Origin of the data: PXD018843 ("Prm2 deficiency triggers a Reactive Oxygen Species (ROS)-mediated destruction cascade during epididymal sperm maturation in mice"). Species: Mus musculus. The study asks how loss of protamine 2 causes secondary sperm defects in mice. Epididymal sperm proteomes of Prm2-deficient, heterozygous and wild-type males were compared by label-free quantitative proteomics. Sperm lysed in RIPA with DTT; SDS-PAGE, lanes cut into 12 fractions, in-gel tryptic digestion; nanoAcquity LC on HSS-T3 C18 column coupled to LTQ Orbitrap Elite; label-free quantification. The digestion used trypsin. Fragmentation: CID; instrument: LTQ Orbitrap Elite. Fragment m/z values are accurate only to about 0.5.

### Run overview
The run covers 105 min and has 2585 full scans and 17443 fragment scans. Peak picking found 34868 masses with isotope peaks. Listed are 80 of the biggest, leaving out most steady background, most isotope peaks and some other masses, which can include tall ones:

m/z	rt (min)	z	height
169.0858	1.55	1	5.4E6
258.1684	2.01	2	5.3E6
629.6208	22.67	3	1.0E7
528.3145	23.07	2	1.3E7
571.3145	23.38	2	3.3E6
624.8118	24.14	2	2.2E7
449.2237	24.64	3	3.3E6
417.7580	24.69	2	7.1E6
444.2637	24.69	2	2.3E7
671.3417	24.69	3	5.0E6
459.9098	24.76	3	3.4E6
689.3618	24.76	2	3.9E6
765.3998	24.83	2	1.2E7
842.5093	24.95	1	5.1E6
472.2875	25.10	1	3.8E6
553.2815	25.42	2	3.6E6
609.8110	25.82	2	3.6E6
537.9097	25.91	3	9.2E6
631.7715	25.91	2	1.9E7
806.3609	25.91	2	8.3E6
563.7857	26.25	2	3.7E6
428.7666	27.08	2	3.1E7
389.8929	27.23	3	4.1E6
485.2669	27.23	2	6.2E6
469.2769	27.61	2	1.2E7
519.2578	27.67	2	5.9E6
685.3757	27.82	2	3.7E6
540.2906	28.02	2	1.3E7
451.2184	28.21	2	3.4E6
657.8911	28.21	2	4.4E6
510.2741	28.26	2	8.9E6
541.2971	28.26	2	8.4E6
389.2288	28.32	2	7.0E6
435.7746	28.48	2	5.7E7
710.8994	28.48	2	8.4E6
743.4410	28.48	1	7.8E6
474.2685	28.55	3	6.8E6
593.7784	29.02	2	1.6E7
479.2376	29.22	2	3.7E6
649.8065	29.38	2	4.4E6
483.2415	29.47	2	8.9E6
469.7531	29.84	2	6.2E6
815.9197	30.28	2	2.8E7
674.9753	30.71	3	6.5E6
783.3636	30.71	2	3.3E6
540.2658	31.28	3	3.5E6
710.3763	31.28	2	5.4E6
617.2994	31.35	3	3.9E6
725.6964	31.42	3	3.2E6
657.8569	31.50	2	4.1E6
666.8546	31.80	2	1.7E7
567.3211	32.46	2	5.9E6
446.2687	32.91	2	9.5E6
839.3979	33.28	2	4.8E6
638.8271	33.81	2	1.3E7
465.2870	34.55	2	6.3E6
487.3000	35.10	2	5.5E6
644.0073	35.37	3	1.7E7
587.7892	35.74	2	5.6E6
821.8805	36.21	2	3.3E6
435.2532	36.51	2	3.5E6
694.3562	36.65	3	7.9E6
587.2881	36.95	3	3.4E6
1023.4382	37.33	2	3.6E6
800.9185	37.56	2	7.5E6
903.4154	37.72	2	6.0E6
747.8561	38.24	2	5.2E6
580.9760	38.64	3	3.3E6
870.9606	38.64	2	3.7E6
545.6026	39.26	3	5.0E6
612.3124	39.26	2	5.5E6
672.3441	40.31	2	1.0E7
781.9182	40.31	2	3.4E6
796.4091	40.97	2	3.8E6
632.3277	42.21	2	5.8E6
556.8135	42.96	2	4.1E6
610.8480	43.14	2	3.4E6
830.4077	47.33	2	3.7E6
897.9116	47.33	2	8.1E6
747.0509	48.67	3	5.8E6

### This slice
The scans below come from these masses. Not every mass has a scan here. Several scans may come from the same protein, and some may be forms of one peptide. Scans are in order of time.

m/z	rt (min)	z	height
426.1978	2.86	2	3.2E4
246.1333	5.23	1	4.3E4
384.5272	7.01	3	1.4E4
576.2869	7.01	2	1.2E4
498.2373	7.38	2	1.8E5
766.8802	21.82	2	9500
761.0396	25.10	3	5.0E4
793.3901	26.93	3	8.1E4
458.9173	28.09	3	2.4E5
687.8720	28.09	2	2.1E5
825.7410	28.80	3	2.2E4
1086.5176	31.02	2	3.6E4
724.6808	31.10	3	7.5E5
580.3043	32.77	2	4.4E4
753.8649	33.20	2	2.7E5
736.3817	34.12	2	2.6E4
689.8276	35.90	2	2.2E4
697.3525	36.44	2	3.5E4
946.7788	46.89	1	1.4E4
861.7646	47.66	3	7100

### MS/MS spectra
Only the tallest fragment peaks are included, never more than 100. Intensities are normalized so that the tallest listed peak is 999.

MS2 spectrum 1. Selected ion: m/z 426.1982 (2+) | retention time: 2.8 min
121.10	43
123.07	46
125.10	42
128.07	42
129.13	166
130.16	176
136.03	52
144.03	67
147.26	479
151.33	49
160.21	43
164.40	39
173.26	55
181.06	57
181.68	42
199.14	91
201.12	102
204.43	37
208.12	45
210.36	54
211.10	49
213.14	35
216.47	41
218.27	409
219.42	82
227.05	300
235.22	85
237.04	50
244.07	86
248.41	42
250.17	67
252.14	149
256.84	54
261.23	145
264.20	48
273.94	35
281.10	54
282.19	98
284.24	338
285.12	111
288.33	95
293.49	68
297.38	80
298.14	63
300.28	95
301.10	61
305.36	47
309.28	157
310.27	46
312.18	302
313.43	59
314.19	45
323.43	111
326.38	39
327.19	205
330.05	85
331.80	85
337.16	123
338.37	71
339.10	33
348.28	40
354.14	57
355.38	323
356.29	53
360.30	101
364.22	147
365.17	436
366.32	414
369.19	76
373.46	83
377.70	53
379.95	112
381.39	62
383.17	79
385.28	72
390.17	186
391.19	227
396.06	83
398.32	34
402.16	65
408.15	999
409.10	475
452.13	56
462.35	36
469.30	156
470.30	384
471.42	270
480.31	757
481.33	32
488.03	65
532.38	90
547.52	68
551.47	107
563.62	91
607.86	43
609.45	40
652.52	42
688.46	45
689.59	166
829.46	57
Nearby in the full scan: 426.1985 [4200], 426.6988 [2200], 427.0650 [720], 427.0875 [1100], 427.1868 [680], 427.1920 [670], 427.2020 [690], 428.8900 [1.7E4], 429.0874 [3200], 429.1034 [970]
Leading candidate: QDGADFAK
Conf.: very high
What each peak is:
* 480.31 = y4
* 147.26 = y1
* 365.17 = y3
* 218.27 = y2
* 284.24 = b3-NH3
* 227.05 = b2-NH3
* 130.16 = y1-NH3
* 129.13 = y1-H2O
* 469.30 = b5-H2O
* 551.47 = y5
* 201.12 = y2-NH3
* 244.07 = b2
* 354.14 = b4-H2O
* 348.28 = y3-NH3
* 462.35 = y4-H2O
* 481.33 = y4 isotope

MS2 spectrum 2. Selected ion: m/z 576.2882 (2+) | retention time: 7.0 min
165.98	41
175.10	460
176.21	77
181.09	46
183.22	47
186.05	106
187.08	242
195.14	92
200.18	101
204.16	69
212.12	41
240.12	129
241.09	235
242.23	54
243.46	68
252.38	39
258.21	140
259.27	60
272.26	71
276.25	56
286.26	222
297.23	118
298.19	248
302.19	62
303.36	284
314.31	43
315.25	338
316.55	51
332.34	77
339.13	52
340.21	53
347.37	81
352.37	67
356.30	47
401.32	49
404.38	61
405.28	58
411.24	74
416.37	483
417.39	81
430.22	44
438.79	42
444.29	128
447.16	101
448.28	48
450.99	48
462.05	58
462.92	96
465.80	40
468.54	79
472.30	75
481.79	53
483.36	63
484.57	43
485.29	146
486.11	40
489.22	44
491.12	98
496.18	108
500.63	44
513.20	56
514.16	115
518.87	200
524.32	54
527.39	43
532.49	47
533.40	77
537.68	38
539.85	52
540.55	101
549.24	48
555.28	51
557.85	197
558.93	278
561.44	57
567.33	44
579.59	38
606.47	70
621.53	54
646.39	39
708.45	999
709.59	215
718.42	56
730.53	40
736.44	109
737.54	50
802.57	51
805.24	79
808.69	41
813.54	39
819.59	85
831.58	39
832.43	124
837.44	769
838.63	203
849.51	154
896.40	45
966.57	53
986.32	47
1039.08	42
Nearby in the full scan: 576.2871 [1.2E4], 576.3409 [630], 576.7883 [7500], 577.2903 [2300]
Leading candidate: DAQEEYIKR
Conf.: very high
What each peak is:
* 708.45 = y5
* 837.44 = y6
* 416.37 = y3
* 175.10 = y1
* 315.25 = b3
* 303.36 = y2
* 298.19 = b3-NH3
* 187.08 = b2
* 286.26 = y2-NH3
* 709.59 = y5 isotope
* 838.63 = y6 isotope
* 518.87 = y8++
* 849.51 = b7
* 444.29 = b4
* 832.43 = b7-NH3
* 297.23 = b3-H2O
* 736.44 = b6
* 819.59 = y6-H2O
* 417.39 = y3 isotope
* 718.42 = b6-H2O
* 555.28 = b5-H2O
* 737.54 = b6 isotope
* 579.59 = y4

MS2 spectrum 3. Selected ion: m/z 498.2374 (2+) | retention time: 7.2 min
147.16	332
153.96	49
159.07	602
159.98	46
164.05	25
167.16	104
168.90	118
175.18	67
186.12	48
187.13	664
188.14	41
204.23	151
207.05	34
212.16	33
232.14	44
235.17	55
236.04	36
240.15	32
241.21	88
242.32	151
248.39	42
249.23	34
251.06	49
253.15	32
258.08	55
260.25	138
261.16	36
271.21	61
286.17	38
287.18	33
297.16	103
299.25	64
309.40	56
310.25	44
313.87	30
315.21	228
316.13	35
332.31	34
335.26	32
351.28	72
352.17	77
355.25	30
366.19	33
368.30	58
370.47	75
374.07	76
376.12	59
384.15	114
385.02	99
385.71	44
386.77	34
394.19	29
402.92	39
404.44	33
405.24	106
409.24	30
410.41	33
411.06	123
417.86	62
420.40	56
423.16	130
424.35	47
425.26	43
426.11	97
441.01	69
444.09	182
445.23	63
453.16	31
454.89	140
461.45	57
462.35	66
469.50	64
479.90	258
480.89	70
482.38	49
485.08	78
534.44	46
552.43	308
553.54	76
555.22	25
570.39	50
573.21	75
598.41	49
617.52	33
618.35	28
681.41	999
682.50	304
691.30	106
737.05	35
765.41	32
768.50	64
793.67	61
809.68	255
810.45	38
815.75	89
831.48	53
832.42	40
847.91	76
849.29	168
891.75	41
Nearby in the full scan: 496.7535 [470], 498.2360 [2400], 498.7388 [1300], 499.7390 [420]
Compared with scan 2, this peptide measures about 156.10 Da lighter. Shared peaks include that scan's b2, b3, b4 and b7. Shifted by that mass: that scan's y2 to 147.16 (y1 here), y3 to 260.25 (y2 here), y4 to 423.16 (y3 here), y5 to 552.43 (y4 here), y6 to 681.41 (y5 here).
Leading candidate: DAQEEYIK
Conf.: very high
What each peak is:
* 681.41 = y5
* 187.13 = b2
* 159.07 = a2
* 147.16 = y1
* 552.43 = y4
* 682.50 = y5 isotope
* 809.68 = y6
* 315.21 = b3
* 444.09 = b4
* 849.29 = b7
* 242.32 = y2-H2O
* 260.25 = y2
* 423.16 = y3
* 405.24 = y3-H2O or y6++
* 297.16 = b3-H2O
* 426.11 = b4-H2O
* 553.54 = y4 isotope
* 573.21 = b5
* 445.23 = b4 isotope
* 831.48 = b7-H2O
* 424.35 = y3 isotope
* 555.22 = b5-H2O

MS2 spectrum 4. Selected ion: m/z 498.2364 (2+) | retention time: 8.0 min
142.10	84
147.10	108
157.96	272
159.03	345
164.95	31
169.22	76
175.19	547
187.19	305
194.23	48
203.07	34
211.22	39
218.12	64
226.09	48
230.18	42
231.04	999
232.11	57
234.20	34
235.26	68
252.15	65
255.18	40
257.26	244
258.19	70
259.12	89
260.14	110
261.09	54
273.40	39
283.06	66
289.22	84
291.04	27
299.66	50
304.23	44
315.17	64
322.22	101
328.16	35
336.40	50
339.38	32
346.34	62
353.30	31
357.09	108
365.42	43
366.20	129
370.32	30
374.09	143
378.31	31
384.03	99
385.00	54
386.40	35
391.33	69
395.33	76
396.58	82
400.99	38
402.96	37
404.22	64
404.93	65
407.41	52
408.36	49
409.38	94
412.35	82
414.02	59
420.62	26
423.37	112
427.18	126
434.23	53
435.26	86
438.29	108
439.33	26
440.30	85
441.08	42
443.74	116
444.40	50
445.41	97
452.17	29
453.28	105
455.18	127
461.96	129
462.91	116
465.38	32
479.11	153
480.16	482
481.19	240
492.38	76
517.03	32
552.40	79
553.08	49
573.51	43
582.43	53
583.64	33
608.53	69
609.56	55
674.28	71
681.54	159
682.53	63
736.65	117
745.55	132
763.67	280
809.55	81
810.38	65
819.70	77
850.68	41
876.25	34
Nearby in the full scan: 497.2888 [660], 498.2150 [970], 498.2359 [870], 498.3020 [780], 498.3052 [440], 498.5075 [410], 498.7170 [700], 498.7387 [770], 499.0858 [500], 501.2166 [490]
Same precursor as scan 3. Shared peaks include scan 3's b3, b4, y1, y2, y3, y4, y5 and y6.
Leading candidate: DAQEEYIK
Conf.: high
What each peak is:
* 159.03 = a2
* 187.19 = b2
* 681.54 = y5
* 427.18 = b4-NH3
* 423.37 = y3
* 260.14 = y2
* 147.10 = y1
* 809.55 = y6
* 552.40 = y4
* 169.22 = b2-H2O
* 315.17 = b3
* 682.53 = y5 isotope
* 444.40 = b4

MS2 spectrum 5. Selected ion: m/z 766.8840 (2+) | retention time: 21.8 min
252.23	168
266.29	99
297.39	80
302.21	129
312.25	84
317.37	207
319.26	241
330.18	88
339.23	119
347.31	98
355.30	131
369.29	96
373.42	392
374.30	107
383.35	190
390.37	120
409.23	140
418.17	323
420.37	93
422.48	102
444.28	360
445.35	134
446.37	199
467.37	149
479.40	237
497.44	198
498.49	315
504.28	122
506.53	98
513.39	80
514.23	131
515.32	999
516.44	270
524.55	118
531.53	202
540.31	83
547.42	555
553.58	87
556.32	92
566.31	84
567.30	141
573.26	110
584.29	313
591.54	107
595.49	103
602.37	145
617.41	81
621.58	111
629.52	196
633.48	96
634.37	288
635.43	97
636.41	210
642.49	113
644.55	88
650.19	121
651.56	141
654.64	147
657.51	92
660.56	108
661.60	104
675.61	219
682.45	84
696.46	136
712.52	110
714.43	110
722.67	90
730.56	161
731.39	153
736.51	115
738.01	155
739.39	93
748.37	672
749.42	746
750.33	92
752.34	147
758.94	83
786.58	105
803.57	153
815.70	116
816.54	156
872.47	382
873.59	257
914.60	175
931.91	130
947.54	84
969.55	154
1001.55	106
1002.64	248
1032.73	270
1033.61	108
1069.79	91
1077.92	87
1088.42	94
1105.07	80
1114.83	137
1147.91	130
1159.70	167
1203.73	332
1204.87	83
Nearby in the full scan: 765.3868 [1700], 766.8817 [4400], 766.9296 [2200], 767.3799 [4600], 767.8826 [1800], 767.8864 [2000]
Leading candidate: SELGNTQQQTELGK
Conf.: very high
What each peak is:
* 547.42 = y5
* 1203.73 = y11
* 584.29 = b6-H2O
* 1032.73 = y9
* 675.61 = y6
* 317.37 = y3
* 446.37 = y4
* 914.60 = y8-NH3
* 969.55 = b9-NH3
* 803.57 = y7
* 602.37 = b6
* 302.21 = a3
* 1033.61 = y9 isotope
* 369.29 = b4-H2O
* 657.51 = y6-H2O
* 312.25 = b3-H2O
* 1204.87 = y11 isotope

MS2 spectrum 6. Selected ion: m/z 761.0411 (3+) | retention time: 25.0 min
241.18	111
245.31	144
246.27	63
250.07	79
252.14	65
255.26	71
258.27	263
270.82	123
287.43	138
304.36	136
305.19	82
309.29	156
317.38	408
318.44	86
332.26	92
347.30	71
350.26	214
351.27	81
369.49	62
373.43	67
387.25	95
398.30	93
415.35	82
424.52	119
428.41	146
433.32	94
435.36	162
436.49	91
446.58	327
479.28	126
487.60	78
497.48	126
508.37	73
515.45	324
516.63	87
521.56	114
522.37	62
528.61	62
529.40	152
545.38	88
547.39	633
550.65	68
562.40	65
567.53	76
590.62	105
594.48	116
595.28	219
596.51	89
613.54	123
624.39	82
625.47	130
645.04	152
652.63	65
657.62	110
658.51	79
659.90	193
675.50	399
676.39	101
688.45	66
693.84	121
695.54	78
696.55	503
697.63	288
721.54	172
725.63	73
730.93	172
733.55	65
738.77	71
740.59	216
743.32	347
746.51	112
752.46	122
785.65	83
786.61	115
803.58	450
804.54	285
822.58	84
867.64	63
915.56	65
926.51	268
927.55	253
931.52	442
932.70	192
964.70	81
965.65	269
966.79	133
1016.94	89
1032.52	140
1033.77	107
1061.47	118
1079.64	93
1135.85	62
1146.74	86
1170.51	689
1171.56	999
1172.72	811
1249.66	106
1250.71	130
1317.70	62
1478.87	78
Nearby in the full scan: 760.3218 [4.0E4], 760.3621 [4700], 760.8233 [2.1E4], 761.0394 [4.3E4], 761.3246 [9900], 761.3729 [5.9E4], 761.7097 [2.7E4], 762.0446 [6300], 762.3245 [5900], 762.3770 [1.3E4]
Relative to scan 5, this peptide measures about 748.35 Da heavier. Recurring here: that scan's y3, y4, y5, y6, y7 and y9.
Leading candidate: VASEQPHSELGNTQQQTELGK
Conf.: very high
What each peak is:
* 547.39 = y5
* 803.58 = y7
* 931.52 = y8
* 317.38 = y3
* 675.50 = y6
* 446.58 = y4
* 515.45 = b5
* 804.54 = y7 isotope
* 965.65 = b9
* 258.27 = b3
* 932.70 = y8 isotope
* 721.54 = a7
* 529.40 = y5-H2O
* 428.41 = y4-H2O
* 1032.52 = y9
* 966.79 = b9 isotope
* 625.47 = b12++
* 594.48 = b6-H2O
* 786.61 = y7-NH3
* 1249.66 = b12
* 676.39 = y6 isotope
* 387.25 = b4
* 516.63 = b5 isotope
* 1146.74 = y10
* 1478.87 = b14
* 1135.85 = b11

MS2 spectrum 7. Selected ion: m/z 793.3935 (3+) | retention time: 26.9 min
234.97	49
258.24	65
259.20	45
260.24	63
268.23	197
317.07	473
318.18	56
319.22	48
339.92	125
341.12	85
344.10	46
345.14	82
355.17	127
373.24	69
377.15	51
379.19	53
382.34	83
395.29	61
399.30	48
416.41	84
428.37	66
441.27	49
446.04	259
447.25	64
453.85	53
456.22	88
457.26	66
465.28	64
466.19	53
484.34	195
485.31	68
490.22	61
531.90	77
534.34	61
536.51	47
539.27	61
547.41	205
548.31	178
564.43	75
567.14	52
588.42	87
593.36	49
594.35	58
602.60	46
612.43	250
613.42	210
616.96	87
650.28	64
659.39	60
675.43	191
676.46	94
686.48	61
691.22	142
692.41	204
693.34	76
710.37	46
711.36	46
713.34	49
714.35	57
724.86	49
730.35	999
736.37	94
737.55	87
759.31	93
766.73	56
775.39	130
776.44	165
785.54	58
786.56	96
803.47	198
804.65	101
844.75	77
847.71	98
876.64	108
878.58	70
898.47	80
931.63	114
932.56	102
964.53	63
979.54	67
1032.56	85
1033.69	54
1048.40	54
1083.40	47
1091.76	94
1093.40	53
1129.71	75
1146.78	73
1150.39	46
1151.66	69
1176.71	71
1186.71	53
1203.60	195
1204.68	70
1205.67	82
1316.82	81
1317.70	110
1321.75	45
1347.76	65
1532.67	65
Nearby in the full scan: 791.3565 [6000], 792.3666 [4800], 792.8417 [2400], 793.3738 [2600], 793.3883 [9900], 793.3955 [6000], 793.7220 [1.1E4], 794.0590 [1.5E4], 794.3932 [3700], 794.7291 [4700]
Against scan 6, the neutral mass is about 97.06 Da heavier. Shared peaks include scan 6's y3, y5, y6, y7, y8, y9 and y10. Moved by the same mass: that scan's b3 to 355.17 (b4 here), b4 to 484.34 (b5 here), b5 to 612.43 (b6 here).
Leading candidate: PVASEQPHSELGNTQQQTELGK
Conf.: very high
What each peak is:
* 317.07 = y3
* 612.43 = b6
* 547.41 = y5
* 692.41 = b7-NH3
* 803.47 = y7
* 268.23 = b3
* 484.34 = b5
* 1203.60 = y11
* 675.43 = y6
* 355.17 = b4
* 931.63 = y8
* 804.65 = y7 isotope
* 786.56 = y7-NH3
* 676.46 = y6 isotope
* 1091.76 = y20++
* 456.22 = a5
* 616.96 = b12++
* 588.42 = b11++
* 1032.56 = y9
* 1316.82 = y12
* 693.34 = b7-NH3 isotope
* 1146.78 = y10
* 1204.68 = y11 isotope
* 485.31 = b5 isotope
* 428.37 = y4-H2O
* 1532.67 = y14
* 785.54 = y7-H2O
* 594.35 = b6-H2O
* 1033.69 = y9 isotope
* 602.60 = y11++

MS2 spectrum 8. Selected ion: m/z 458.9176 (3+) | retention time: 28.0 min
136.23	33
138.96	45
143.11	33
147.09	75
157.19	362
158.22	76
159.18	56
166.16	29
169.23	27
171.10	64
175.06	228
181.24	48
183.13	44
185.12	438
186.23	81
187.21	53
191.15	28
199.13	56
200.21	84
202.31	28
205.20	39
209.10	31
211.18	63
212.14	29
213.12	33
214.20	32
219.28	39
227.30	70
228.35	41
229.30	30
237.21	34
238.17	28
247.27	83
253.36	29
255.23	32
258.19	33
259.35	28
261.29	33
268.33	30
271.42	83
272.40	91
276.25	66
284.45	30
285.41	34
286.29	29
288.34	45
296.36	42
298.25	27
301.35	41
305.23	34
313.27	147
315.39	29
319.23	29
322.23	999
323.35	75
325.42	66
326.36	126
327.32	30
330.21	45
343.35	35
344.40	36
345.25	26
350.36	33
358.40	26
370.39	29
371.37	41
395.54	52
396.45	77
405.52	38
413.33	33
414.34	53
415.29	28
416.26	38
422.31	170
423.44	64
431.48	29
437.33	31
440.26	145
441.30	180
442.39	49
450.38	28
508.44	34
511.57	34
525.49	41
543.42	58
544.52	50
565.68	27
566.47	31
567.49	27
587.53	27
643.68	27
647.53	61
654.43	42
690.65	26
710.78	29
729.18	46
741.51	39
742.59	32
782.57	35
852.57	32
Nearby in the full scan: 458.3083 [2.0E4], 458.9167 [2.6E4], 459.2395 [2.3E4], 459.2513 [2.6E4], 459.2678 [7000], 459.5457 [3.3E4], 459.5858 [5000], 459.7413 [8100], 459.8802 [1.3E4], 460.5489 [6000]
Leading candidate: IAQTEGKPLDFR
Conf.: very high
What each peak is:
* 322.23 = y2
* 185.12 = b2
* 157.19 = a2 or y1-H2O
* 175.06 = y1
* 313.27 = b3
* 272.40 = b5++ or y7-H2O+++
* 414.34 = b4
* 437.33 = y3

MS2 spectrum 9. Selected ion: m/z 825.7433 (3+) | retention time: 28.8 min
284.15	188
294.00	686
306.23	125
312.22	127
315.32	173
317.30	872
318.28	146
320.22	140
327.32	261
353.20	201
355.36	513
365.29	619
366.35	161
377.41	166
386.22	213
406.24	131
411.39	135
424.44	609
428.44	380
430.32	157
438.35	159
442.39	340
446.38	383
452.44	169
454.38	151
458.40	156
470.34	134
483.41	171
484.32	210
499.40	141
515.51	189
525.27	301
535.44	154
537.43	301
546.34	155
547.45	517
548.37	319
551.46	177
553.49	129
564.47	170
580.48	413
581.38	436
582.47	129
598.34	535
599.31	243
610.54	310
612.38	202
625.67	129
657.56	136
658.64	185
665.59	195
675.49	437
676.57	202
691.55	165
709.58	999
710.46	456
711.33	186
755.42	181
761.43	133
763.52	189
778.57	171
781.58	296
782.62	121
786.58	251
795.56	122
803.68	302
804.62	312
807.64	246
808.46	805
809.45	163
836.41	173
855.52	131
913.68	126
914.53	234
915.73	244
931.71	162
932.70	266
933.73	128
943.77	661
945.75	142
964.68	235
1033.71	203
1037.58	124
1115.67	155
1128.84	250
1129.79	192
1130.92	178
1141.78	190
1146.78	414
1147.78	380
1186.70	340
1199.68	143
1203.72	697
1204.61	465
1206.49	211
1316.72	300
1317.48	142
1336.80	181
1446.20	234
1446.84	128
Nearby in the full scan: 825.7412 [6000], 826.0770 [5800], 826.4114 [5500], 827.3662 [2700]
Compared with scan 7, the neutral mass is about 97.05 Da heavier. Shared peaks include scan 7's y3, y5, y6, y7, y8, y10, y11 and y12. Moved by the same mass, divided by the ion's charge: that scan's b3 to 365.29 (b4 here), b4 to 452.44 (b5 here), b5 to 581.38 (b6 here), b6 to 709.58 (b7 here), b12++ to 665.59 (b13++ here).
Leading candidate: PPVASEQPHSELGNTQQQTELGK
Conf.: very high
What each peak is:
* 709.58 = b7
* 317.30 = y3
* 1203.72 = y11
* 365.29 = b4
* 547.45 = y5
* 1204.61 = y11 isotope
* 710.46 = b7 isotope
* 675.49 = y6
* 581.38 = b6
* 1146.78 = y10
* 580.48 = b11++
* 446.38 = y4
* 1147.78 = y10 isotope
* 803.68 = y7
* 1316.72 = y12
* 914.53 = y8-NH3
* 676.57 = y6 isotope
* 665.59 = b13++
* 778.57 = a8
* 452.44 = b5
* 931.71 = y8
* 366.35 = b4 isotope
* 582.47 = b6 isotope

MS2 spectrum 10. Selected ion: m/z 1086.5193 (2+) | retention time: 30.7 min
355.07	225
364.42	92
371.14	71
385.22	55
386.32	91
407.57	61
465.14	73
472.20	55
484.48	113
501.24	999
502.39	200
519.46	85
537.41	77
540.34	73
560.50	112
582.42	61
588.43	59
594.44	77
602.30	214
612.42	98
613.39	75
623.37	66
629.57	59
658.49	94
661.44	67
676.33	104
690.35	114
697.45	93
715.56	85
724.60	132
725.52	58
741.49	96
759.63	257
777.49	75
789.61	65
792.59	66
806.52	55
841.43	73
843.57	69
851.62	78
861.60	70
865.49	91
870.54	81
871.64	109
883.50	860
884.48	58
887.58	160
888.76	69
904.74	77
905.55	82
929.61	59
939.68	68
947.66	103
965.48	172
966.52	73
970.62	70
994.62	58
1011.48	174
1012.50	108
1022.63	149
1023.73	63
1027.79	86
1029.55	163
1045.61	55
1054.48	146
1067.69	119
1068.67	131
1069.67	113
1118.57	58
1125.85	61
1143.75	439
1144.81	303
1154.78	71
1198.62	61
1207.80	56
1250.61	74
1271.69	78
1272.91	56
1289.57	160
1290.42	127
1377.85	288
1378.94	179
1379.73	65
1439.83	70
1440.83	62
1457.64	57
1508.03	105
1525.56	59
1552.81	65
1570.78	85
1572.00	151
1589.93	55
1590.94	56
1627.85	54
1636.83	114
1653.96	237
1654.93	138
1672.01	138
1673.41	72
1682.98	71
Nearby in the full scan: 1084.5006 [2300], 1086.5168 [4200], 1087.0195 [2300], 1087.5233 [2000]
Leading candidate: ESTATGTM[Oxidation]PHPYPALTPEQK
Conf.: high
What each peak is:
* 501.24 = y4
* 883.50 = y8
* 1143.75 = y10
* 1144.81 = y10 isotope
* 1377.85 = y12
* 1653.96 = b16-H2O
* 602.30 = y5
* 502.39 = y4 isotope
* 1378.94 = y12 isotope
* 1011.48 = b10-H2O
* 1029.55 = b10 or y9-NH3
* 1289.57 = b12
* 1654.93 = b16-H2O isotope
* 1672.01 = b16
* 1290.42 = b12 isotope
* 1012.50 = b10-H2O isotope
* 697.45 = y6-H2O
* 386.32 = y3-H2O
* 865.49 = y8-H2O
* 1570.78 = b15
* 715.56 = y6
* 1271.69 = b12-H2O
* 777.49 = b8-H2O
* 371.14 = b4-H2O
* 1682.98 = y15
* 1439.83 = b14-H2O
* 1552.81 = b15-H2O
* 1440.83 = b14-H2O isotope
* 884.48 = y8 isotope
* 1457.64 = b14
* 472.20 = b5-H2O

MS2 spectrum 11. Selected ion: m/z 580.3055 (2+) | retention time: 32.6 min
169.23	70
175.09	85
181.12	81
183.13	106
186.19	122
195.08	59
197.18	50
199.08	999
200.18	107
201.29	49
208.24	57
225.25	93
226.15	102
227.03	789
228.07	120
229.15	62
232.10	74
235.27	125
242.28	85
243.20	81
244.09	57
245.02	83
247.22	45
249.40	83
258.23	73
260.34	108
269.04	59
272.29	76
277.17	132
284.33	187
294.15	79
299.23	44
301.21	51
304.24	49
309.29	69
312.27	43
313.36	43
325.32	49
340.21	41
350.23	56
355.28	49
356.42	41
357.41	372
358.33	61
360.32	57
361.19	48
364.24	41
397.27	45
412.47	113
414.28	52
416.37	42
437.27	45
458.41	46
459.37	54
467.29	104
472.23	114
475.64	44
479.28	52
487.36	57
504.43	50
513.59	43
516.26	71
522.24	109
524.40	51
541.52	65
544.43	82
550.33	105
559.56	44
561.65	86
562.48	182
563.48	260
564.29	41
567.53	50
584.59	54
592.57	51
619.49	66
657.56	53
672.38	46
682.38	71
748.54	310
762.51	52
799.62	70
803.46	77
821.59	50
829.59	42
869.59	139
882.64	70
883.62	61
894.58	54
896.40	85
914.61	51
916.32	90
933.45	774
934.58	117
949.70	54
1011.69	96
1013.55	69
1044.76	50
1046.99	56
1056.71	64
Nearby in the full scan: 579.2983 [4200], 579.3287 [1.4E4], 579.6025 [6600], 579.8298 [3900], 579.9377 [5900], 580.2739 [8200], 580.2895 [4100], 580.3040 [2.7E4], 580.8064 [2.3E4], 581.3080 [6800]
Leading candidate: LLGQEM[Oxidation]DPLK
Conf.: very high
What each peak is:
* 199.08 = a2
* 227.03 = b2
* 933.45 = y8
* 357.41 = y3
* 748.54 = y6
* 284.33 = b3
* 934.58 = y8 isotope
* 472.23 = y4
* 412.47 = b4
* 260.34 = y2
* 467.29 = y8++
* 242.28 = y2-H2O
* 803.46 = b7
* 1013.55 = b9
* 619.49 = y5
* 541.52 = b5
* 358.33 = y3 isotope

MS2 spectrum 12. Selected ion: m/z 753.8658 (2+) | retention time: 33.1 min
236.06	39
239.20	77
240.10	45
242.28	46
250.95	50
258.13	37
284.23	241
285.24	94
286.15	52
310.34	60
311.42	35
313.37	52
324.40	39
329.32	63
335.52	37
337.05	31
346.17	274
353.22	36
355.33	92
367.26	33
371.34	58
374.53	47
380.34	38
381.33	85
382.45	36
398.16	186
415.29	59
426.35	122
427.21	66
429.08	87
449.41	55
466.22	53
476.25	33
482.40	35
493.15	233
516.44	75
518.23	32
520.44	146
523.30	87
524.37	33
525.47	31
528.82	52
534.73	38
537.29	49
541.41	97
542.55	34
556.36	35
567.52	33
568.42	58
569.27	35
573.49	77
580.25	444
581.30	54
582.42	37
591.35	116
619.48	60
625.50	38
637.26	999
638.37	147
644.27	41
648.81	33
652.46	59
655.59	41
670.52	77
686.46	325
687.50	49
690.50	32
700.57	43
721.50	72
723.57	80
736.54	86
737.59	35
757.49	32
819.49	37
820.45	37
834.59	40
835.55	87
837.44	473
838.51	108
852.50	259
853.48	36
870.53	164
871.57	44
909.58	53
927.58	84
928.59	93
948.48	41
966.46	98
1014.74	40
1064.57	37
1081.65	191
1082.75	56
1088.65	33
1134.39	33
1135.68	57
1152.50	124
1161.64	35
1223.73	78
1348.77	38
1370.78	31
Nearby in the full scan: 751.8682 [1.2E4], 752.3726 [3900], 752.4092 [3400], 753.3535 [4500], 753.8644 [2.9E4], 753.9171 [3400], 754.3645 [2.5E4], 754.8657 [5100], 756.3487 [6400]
Leading candidate: GILAADESIGSM[Oxidation]GNR
Conf.: very high
What each peak is:
* 637.26 = y6
* 837.44 = y8
* 580.25 = y5
* 346.17 = y3
* 852.50 = b9-H2O
* 284.23 = b3
* 493.15 = y4
* 1081.65 = y10
* 870.53 = b9
* 638.37 = y6 isotope
* 1152.50 = y11
* 426.35 = b5
* 838.51 = y8 isotope
* 966.46 = y9
* 541.41 = b6 or y10++
* 355.33 = b4
* 523.30 = b6-H2O
* 927.58 = b10
* 652.46 = b7-H2O
* 1082.75 = y10 isotope
* 581.30 = y5 isotope
* 909.58 = b10-H2O
* 871.57 = b9 isotope
* 948.48 = y9-H2O
* 820.45 = y8-NH3
* 819.49 = y8-H2O
* 853.48 = b9-H2O isotope
* 1161.64 = b12
* 476.25 = y4-NH3
* 524.37 = b6-H2O isotope
* 757.49 = b8

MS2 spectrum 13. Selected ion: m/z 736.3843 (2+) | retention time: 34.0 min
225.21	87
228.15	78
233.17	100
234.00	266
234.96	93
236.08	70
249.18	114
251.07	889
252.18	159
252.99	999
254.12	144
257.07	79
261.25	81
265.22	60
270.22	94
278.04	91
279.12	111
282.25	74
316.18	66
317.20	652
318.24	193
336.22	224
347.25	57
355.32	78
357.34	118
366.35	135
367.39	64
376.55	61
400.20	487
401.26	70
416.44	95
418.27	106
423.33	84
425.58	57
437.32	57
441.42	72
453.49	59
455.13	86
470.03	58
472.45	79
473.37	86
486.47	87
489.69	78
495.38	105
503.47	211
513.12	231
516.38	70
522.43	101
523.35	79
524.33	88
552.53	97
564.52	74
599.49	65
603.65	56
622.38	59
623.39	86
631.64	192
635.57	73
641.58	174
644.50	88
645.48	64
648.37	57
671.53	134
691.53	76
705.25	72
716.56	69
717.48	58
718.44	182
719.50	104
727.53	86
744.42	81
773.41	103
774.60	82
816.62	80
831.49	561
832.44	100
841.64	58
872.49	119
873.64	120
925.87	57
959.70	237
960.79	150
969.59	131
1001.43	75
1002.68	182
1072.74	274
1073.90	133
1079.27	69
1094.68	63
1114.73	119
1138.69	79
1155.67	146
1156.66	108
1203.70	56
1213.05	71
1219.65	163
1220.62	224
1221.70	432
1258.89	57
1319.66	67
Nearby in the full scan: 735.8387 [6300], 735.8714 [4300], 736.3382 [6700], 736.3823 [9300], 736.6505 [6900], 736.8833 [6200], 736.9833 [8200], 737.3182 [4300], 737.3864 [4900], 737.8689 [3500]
Leading candidate: DHM[Oxidation]IQSLQSVGLK
Conf.: very high
What each peak is:
* 252.99 = b2
* 317.20 = y3
* 831.49 = y8
* 400.20 = b3
* 1072.74 = y10
* 959.70 = y9
* 513.12 = b4
* 503.47 = y5
* 631.64 = y6
* 641.58 = b5
* 1219.65 = y11
* 960.79 = y9 isotope
* 1155.67 = b10
* 1073.90 = y10 isotope
* 969.59 = b8
* 1156.66 = b10 isotope
* 495.38 = b4-H2O
* 832.44 = y8 isotope
* 416.44 = y4
* 225.21 = a2
* 623.39 = b5-H2O
* 744.42 = y7
* 1138.69 = b10-NH3
* 401.26 = b3 isotope
* 841.64 = b7

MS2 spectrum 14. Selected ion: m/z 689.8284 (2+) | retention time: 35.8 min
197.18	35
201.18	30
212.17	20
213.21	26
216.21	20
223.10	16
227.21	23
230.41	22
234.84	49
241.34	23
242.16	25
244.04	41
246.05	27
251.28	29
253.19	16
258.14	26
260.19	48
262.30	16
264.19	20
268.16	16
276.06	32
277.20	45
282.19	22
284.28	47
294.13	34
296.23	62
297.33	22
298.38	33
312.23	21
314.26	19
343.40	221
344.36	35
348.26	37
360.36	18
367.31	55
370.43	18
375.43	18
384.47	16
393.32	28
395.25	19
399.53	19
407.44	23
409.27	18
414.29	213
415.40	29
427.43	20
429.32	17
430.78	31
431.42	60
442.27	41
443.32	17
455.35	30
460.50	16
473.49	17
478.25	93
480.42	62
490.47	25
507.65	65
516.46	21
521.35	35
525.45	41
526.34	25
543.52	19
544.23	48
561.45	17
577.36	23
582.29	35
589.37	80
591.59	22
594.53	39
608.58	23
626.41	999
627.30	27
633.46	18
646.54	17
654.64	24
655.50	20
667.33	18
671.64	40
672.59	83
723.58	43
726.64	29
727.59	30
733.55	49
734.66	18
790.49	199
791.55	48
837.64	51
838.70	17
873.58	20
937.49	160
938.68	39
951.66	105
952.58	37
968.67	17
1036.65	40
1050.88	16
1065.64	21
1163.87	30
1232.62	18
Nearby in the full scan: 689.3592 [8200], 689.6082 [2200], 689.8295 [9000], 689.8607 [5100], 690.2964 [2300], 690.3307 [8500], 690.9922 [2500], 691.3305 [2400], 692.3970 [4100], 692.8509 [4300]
Leading candidate: VGWVM[Oxidation]GPDNIM[Oxidation]K
Conf.: very high
What each peak is:
* 343.40 = b3
* 414.29 = a4
* 790.49 = y7
* 937.49 = y8
* 589.37 = b5
* 367.31 = y6++
* 733.55 = y6
* 791.55 = y7 isotope
* 277.20 = y2-NH3
* 442.27 = b4
* 1036.65 = y9
* 938.68 = y8 isotope
* 521.35 = y4
* 407.44 = y3
* 734.66 = y6 isotope
* 1232.62 = b11

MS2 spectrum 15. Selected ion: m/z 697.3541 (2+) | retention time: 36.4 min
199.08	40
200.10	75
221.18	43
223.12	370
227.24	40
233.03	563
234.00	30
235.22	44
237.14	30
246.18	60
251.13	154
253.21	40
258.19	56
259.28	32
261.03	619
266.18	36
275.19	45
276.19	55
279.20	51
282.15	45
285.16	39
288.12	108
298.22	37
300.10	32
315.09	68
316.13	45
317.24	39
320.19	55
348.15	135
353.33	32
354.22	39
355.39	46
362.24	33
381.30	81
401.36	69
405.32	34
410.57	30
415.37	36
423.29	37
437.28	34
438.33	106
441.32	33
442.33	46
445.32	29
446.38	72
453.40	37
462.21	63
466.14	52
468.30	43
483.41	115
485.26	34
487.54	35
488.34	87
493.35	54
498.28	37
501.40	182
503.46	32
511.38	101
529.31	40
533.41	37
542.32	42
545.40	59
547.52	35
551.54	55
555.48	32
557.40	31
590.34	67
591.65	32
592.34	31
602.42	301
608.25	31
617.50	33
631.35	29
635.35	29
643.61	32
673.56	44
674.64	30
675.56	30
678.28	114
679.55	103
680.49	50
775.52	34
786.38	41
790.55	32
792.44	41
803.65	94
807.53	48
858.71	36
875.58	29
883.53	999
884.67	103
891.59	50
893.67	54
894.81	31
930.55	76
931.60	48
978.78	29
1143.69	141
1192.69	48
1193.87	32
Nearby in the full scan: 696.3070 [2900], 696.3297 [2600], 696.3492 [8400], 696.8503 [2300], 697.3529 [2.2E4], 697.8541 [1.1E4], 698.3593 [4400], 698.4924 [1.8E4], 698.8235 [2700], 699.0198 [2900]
Leading candidate: SYPYPALTPEQK
Conf.: very high
What each peak is:
* 883.53 = y8
* 233.03 = b2-H2O
* 223.12 = a2
* 602.42 = y5
* 501.40 = y4
* 251.13 = b2
* 1143.69 = y10
* 348.15 = b3
* 483.41 = a4 or y4-H2O
* 679.55 = b6
* 884.67 = y8 isotope
* 511.38 = b4
* 590.34 = b5-H2O
* 258.19 = y2-NH3
* 320.19 = a3
* 893.67 = b8
* 493.35 = b4-H2O
* 680.49 = b6 isotope
* 275.19 = y2
* 792.44 = b7
* 608.25 = b5
* 894.81 = b8 isotope
* 875.58 = b8-H2O

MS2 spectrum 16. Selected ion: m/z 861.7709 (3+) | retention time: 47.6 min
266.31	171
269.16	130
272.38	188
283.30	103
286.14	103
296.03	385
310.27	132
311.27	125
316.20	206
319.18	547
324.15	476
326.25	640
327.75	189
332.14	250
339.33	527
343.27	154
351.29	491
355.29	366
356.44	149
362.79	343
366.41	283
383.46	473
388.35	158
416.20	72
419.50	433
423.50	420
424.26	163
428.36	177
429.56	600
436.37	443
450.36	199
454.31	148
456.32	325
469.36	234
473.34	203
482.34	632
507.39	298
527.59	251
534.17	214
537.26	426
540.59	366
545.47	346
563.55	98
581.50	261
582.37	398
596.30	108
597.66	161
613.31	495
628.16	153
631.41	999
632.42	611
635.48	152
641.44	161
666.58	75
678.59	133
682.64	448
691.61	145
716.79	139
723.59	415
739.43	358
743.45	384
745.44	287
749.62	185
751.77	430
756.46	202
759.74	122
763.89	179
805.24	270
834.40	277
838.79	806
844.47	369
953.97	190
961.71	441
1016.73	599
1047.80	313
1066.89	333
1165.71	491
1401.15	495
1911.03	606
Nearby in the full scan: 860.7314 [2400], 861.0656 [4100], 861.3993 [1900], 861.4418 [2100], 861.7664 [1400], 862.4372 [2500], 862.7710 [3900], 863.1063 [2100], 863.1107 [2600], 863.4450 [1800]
Leading candidate: KPLEKQKDPSEK[Methyl]SVHEGDSSSEK
Conf.: very low
Also possible: K[Methyl]PLEKQKDPSEKSVHEGDSSSEK, very low; KPLEKQK[Methyl]DPSEKSVHEGDSSSEK, very low
What each peak is, assuming the first:
* 339.33 = b3
* 537.26 = y5
* 355.29 = y7++
* 362.79 = b6++
* 507.39 = y14+++
* 805.24 = b14++
* 581.50 = y11++
* 450.36 = y4
* 716.79 = y13++
* 269.16 = y5++
* 596.30 = b5

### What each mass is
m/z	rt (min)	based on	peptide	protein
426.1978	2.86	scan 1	QDGADFAK	a variant or close relative of Aldoa
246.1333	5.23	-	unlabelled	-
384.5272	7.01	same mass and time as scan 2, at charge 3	DAQEEYIKR	a variant or close relative of Aldoa
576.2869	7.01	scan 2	DAQEEYIKR	a variant or close relative of Aldoa
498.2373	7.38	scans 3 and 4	DAQEEYIK	a variant or close relative of Aldoa
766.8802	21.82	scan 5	SELGNTQQQTELGK	Aldoa
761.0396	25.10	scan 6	VASEQPHSELGNTQQQTELGK	Aldoa
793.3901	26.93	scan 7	PVASEQPHSELGNTQQQTELGK	Aldoa
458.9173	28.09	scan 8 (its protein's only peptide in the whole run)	IAQTEGKPLDFR	Prss55 (rests on one peptide)
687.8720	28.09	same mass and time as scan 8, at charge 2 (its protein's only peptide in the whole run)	IAQTEGKPLDFR	Prss55 (rests on one peptide)
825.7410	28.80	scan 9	PPVASEQPHSELGNTQQQTELGK	Aldoa
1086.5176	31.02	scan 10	ESTATGTM[Oxidation]PHPYPALTPEQK	Aldoa
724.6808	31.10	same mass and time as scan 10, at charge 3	ESTATGTM[Oxidation]PHPYPALTPEQK	Aldoa
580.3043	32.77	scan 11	LLGQEM[Oxidation]DPLK	Kyat1
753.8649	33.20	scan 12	GILAADESIGSM[Oxidation]GNR	a variant or close relative of Aldoa
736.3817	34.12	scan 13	DHM[Oxidation]IQSLQSVGLK	Kyat1
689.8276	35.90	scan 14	VGWVM[Oxidation]GPDNIM[Oxidation]K	Kyat1
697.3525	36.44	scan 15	SYPYPALTPEQK	a variant or close relative of Aldoa
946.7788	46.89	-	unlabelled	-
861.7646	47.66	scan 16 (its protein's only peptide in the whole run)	KPLEKQKDPSEK[Methyl]SVHEGDSSSEK (only a guess)	Atad5, if the peptide is right (rests on one peptide)

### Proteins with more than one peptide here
- Scans 1, 2, 3, 4, 12 and 15: 5 peptides of Fructose-bisphosphate aldolase A (Aldoa, P05064) or of its close relatives.
- Scans 5, 6, 7, 9 and 10: 5 peptides of Fructose-bisphosphate aldolase (Aldoa, A6ZI44). These scans cover residues 25-67 of its 418 residues.
- Scans 11, 13 and 14: 3 peptides of Kynurenine--oxoglutarate transaminase 1 (Kyat1, Q8BTY1). These scans cover residues 83-92, 256-267 and 318-330 of its 424 residues.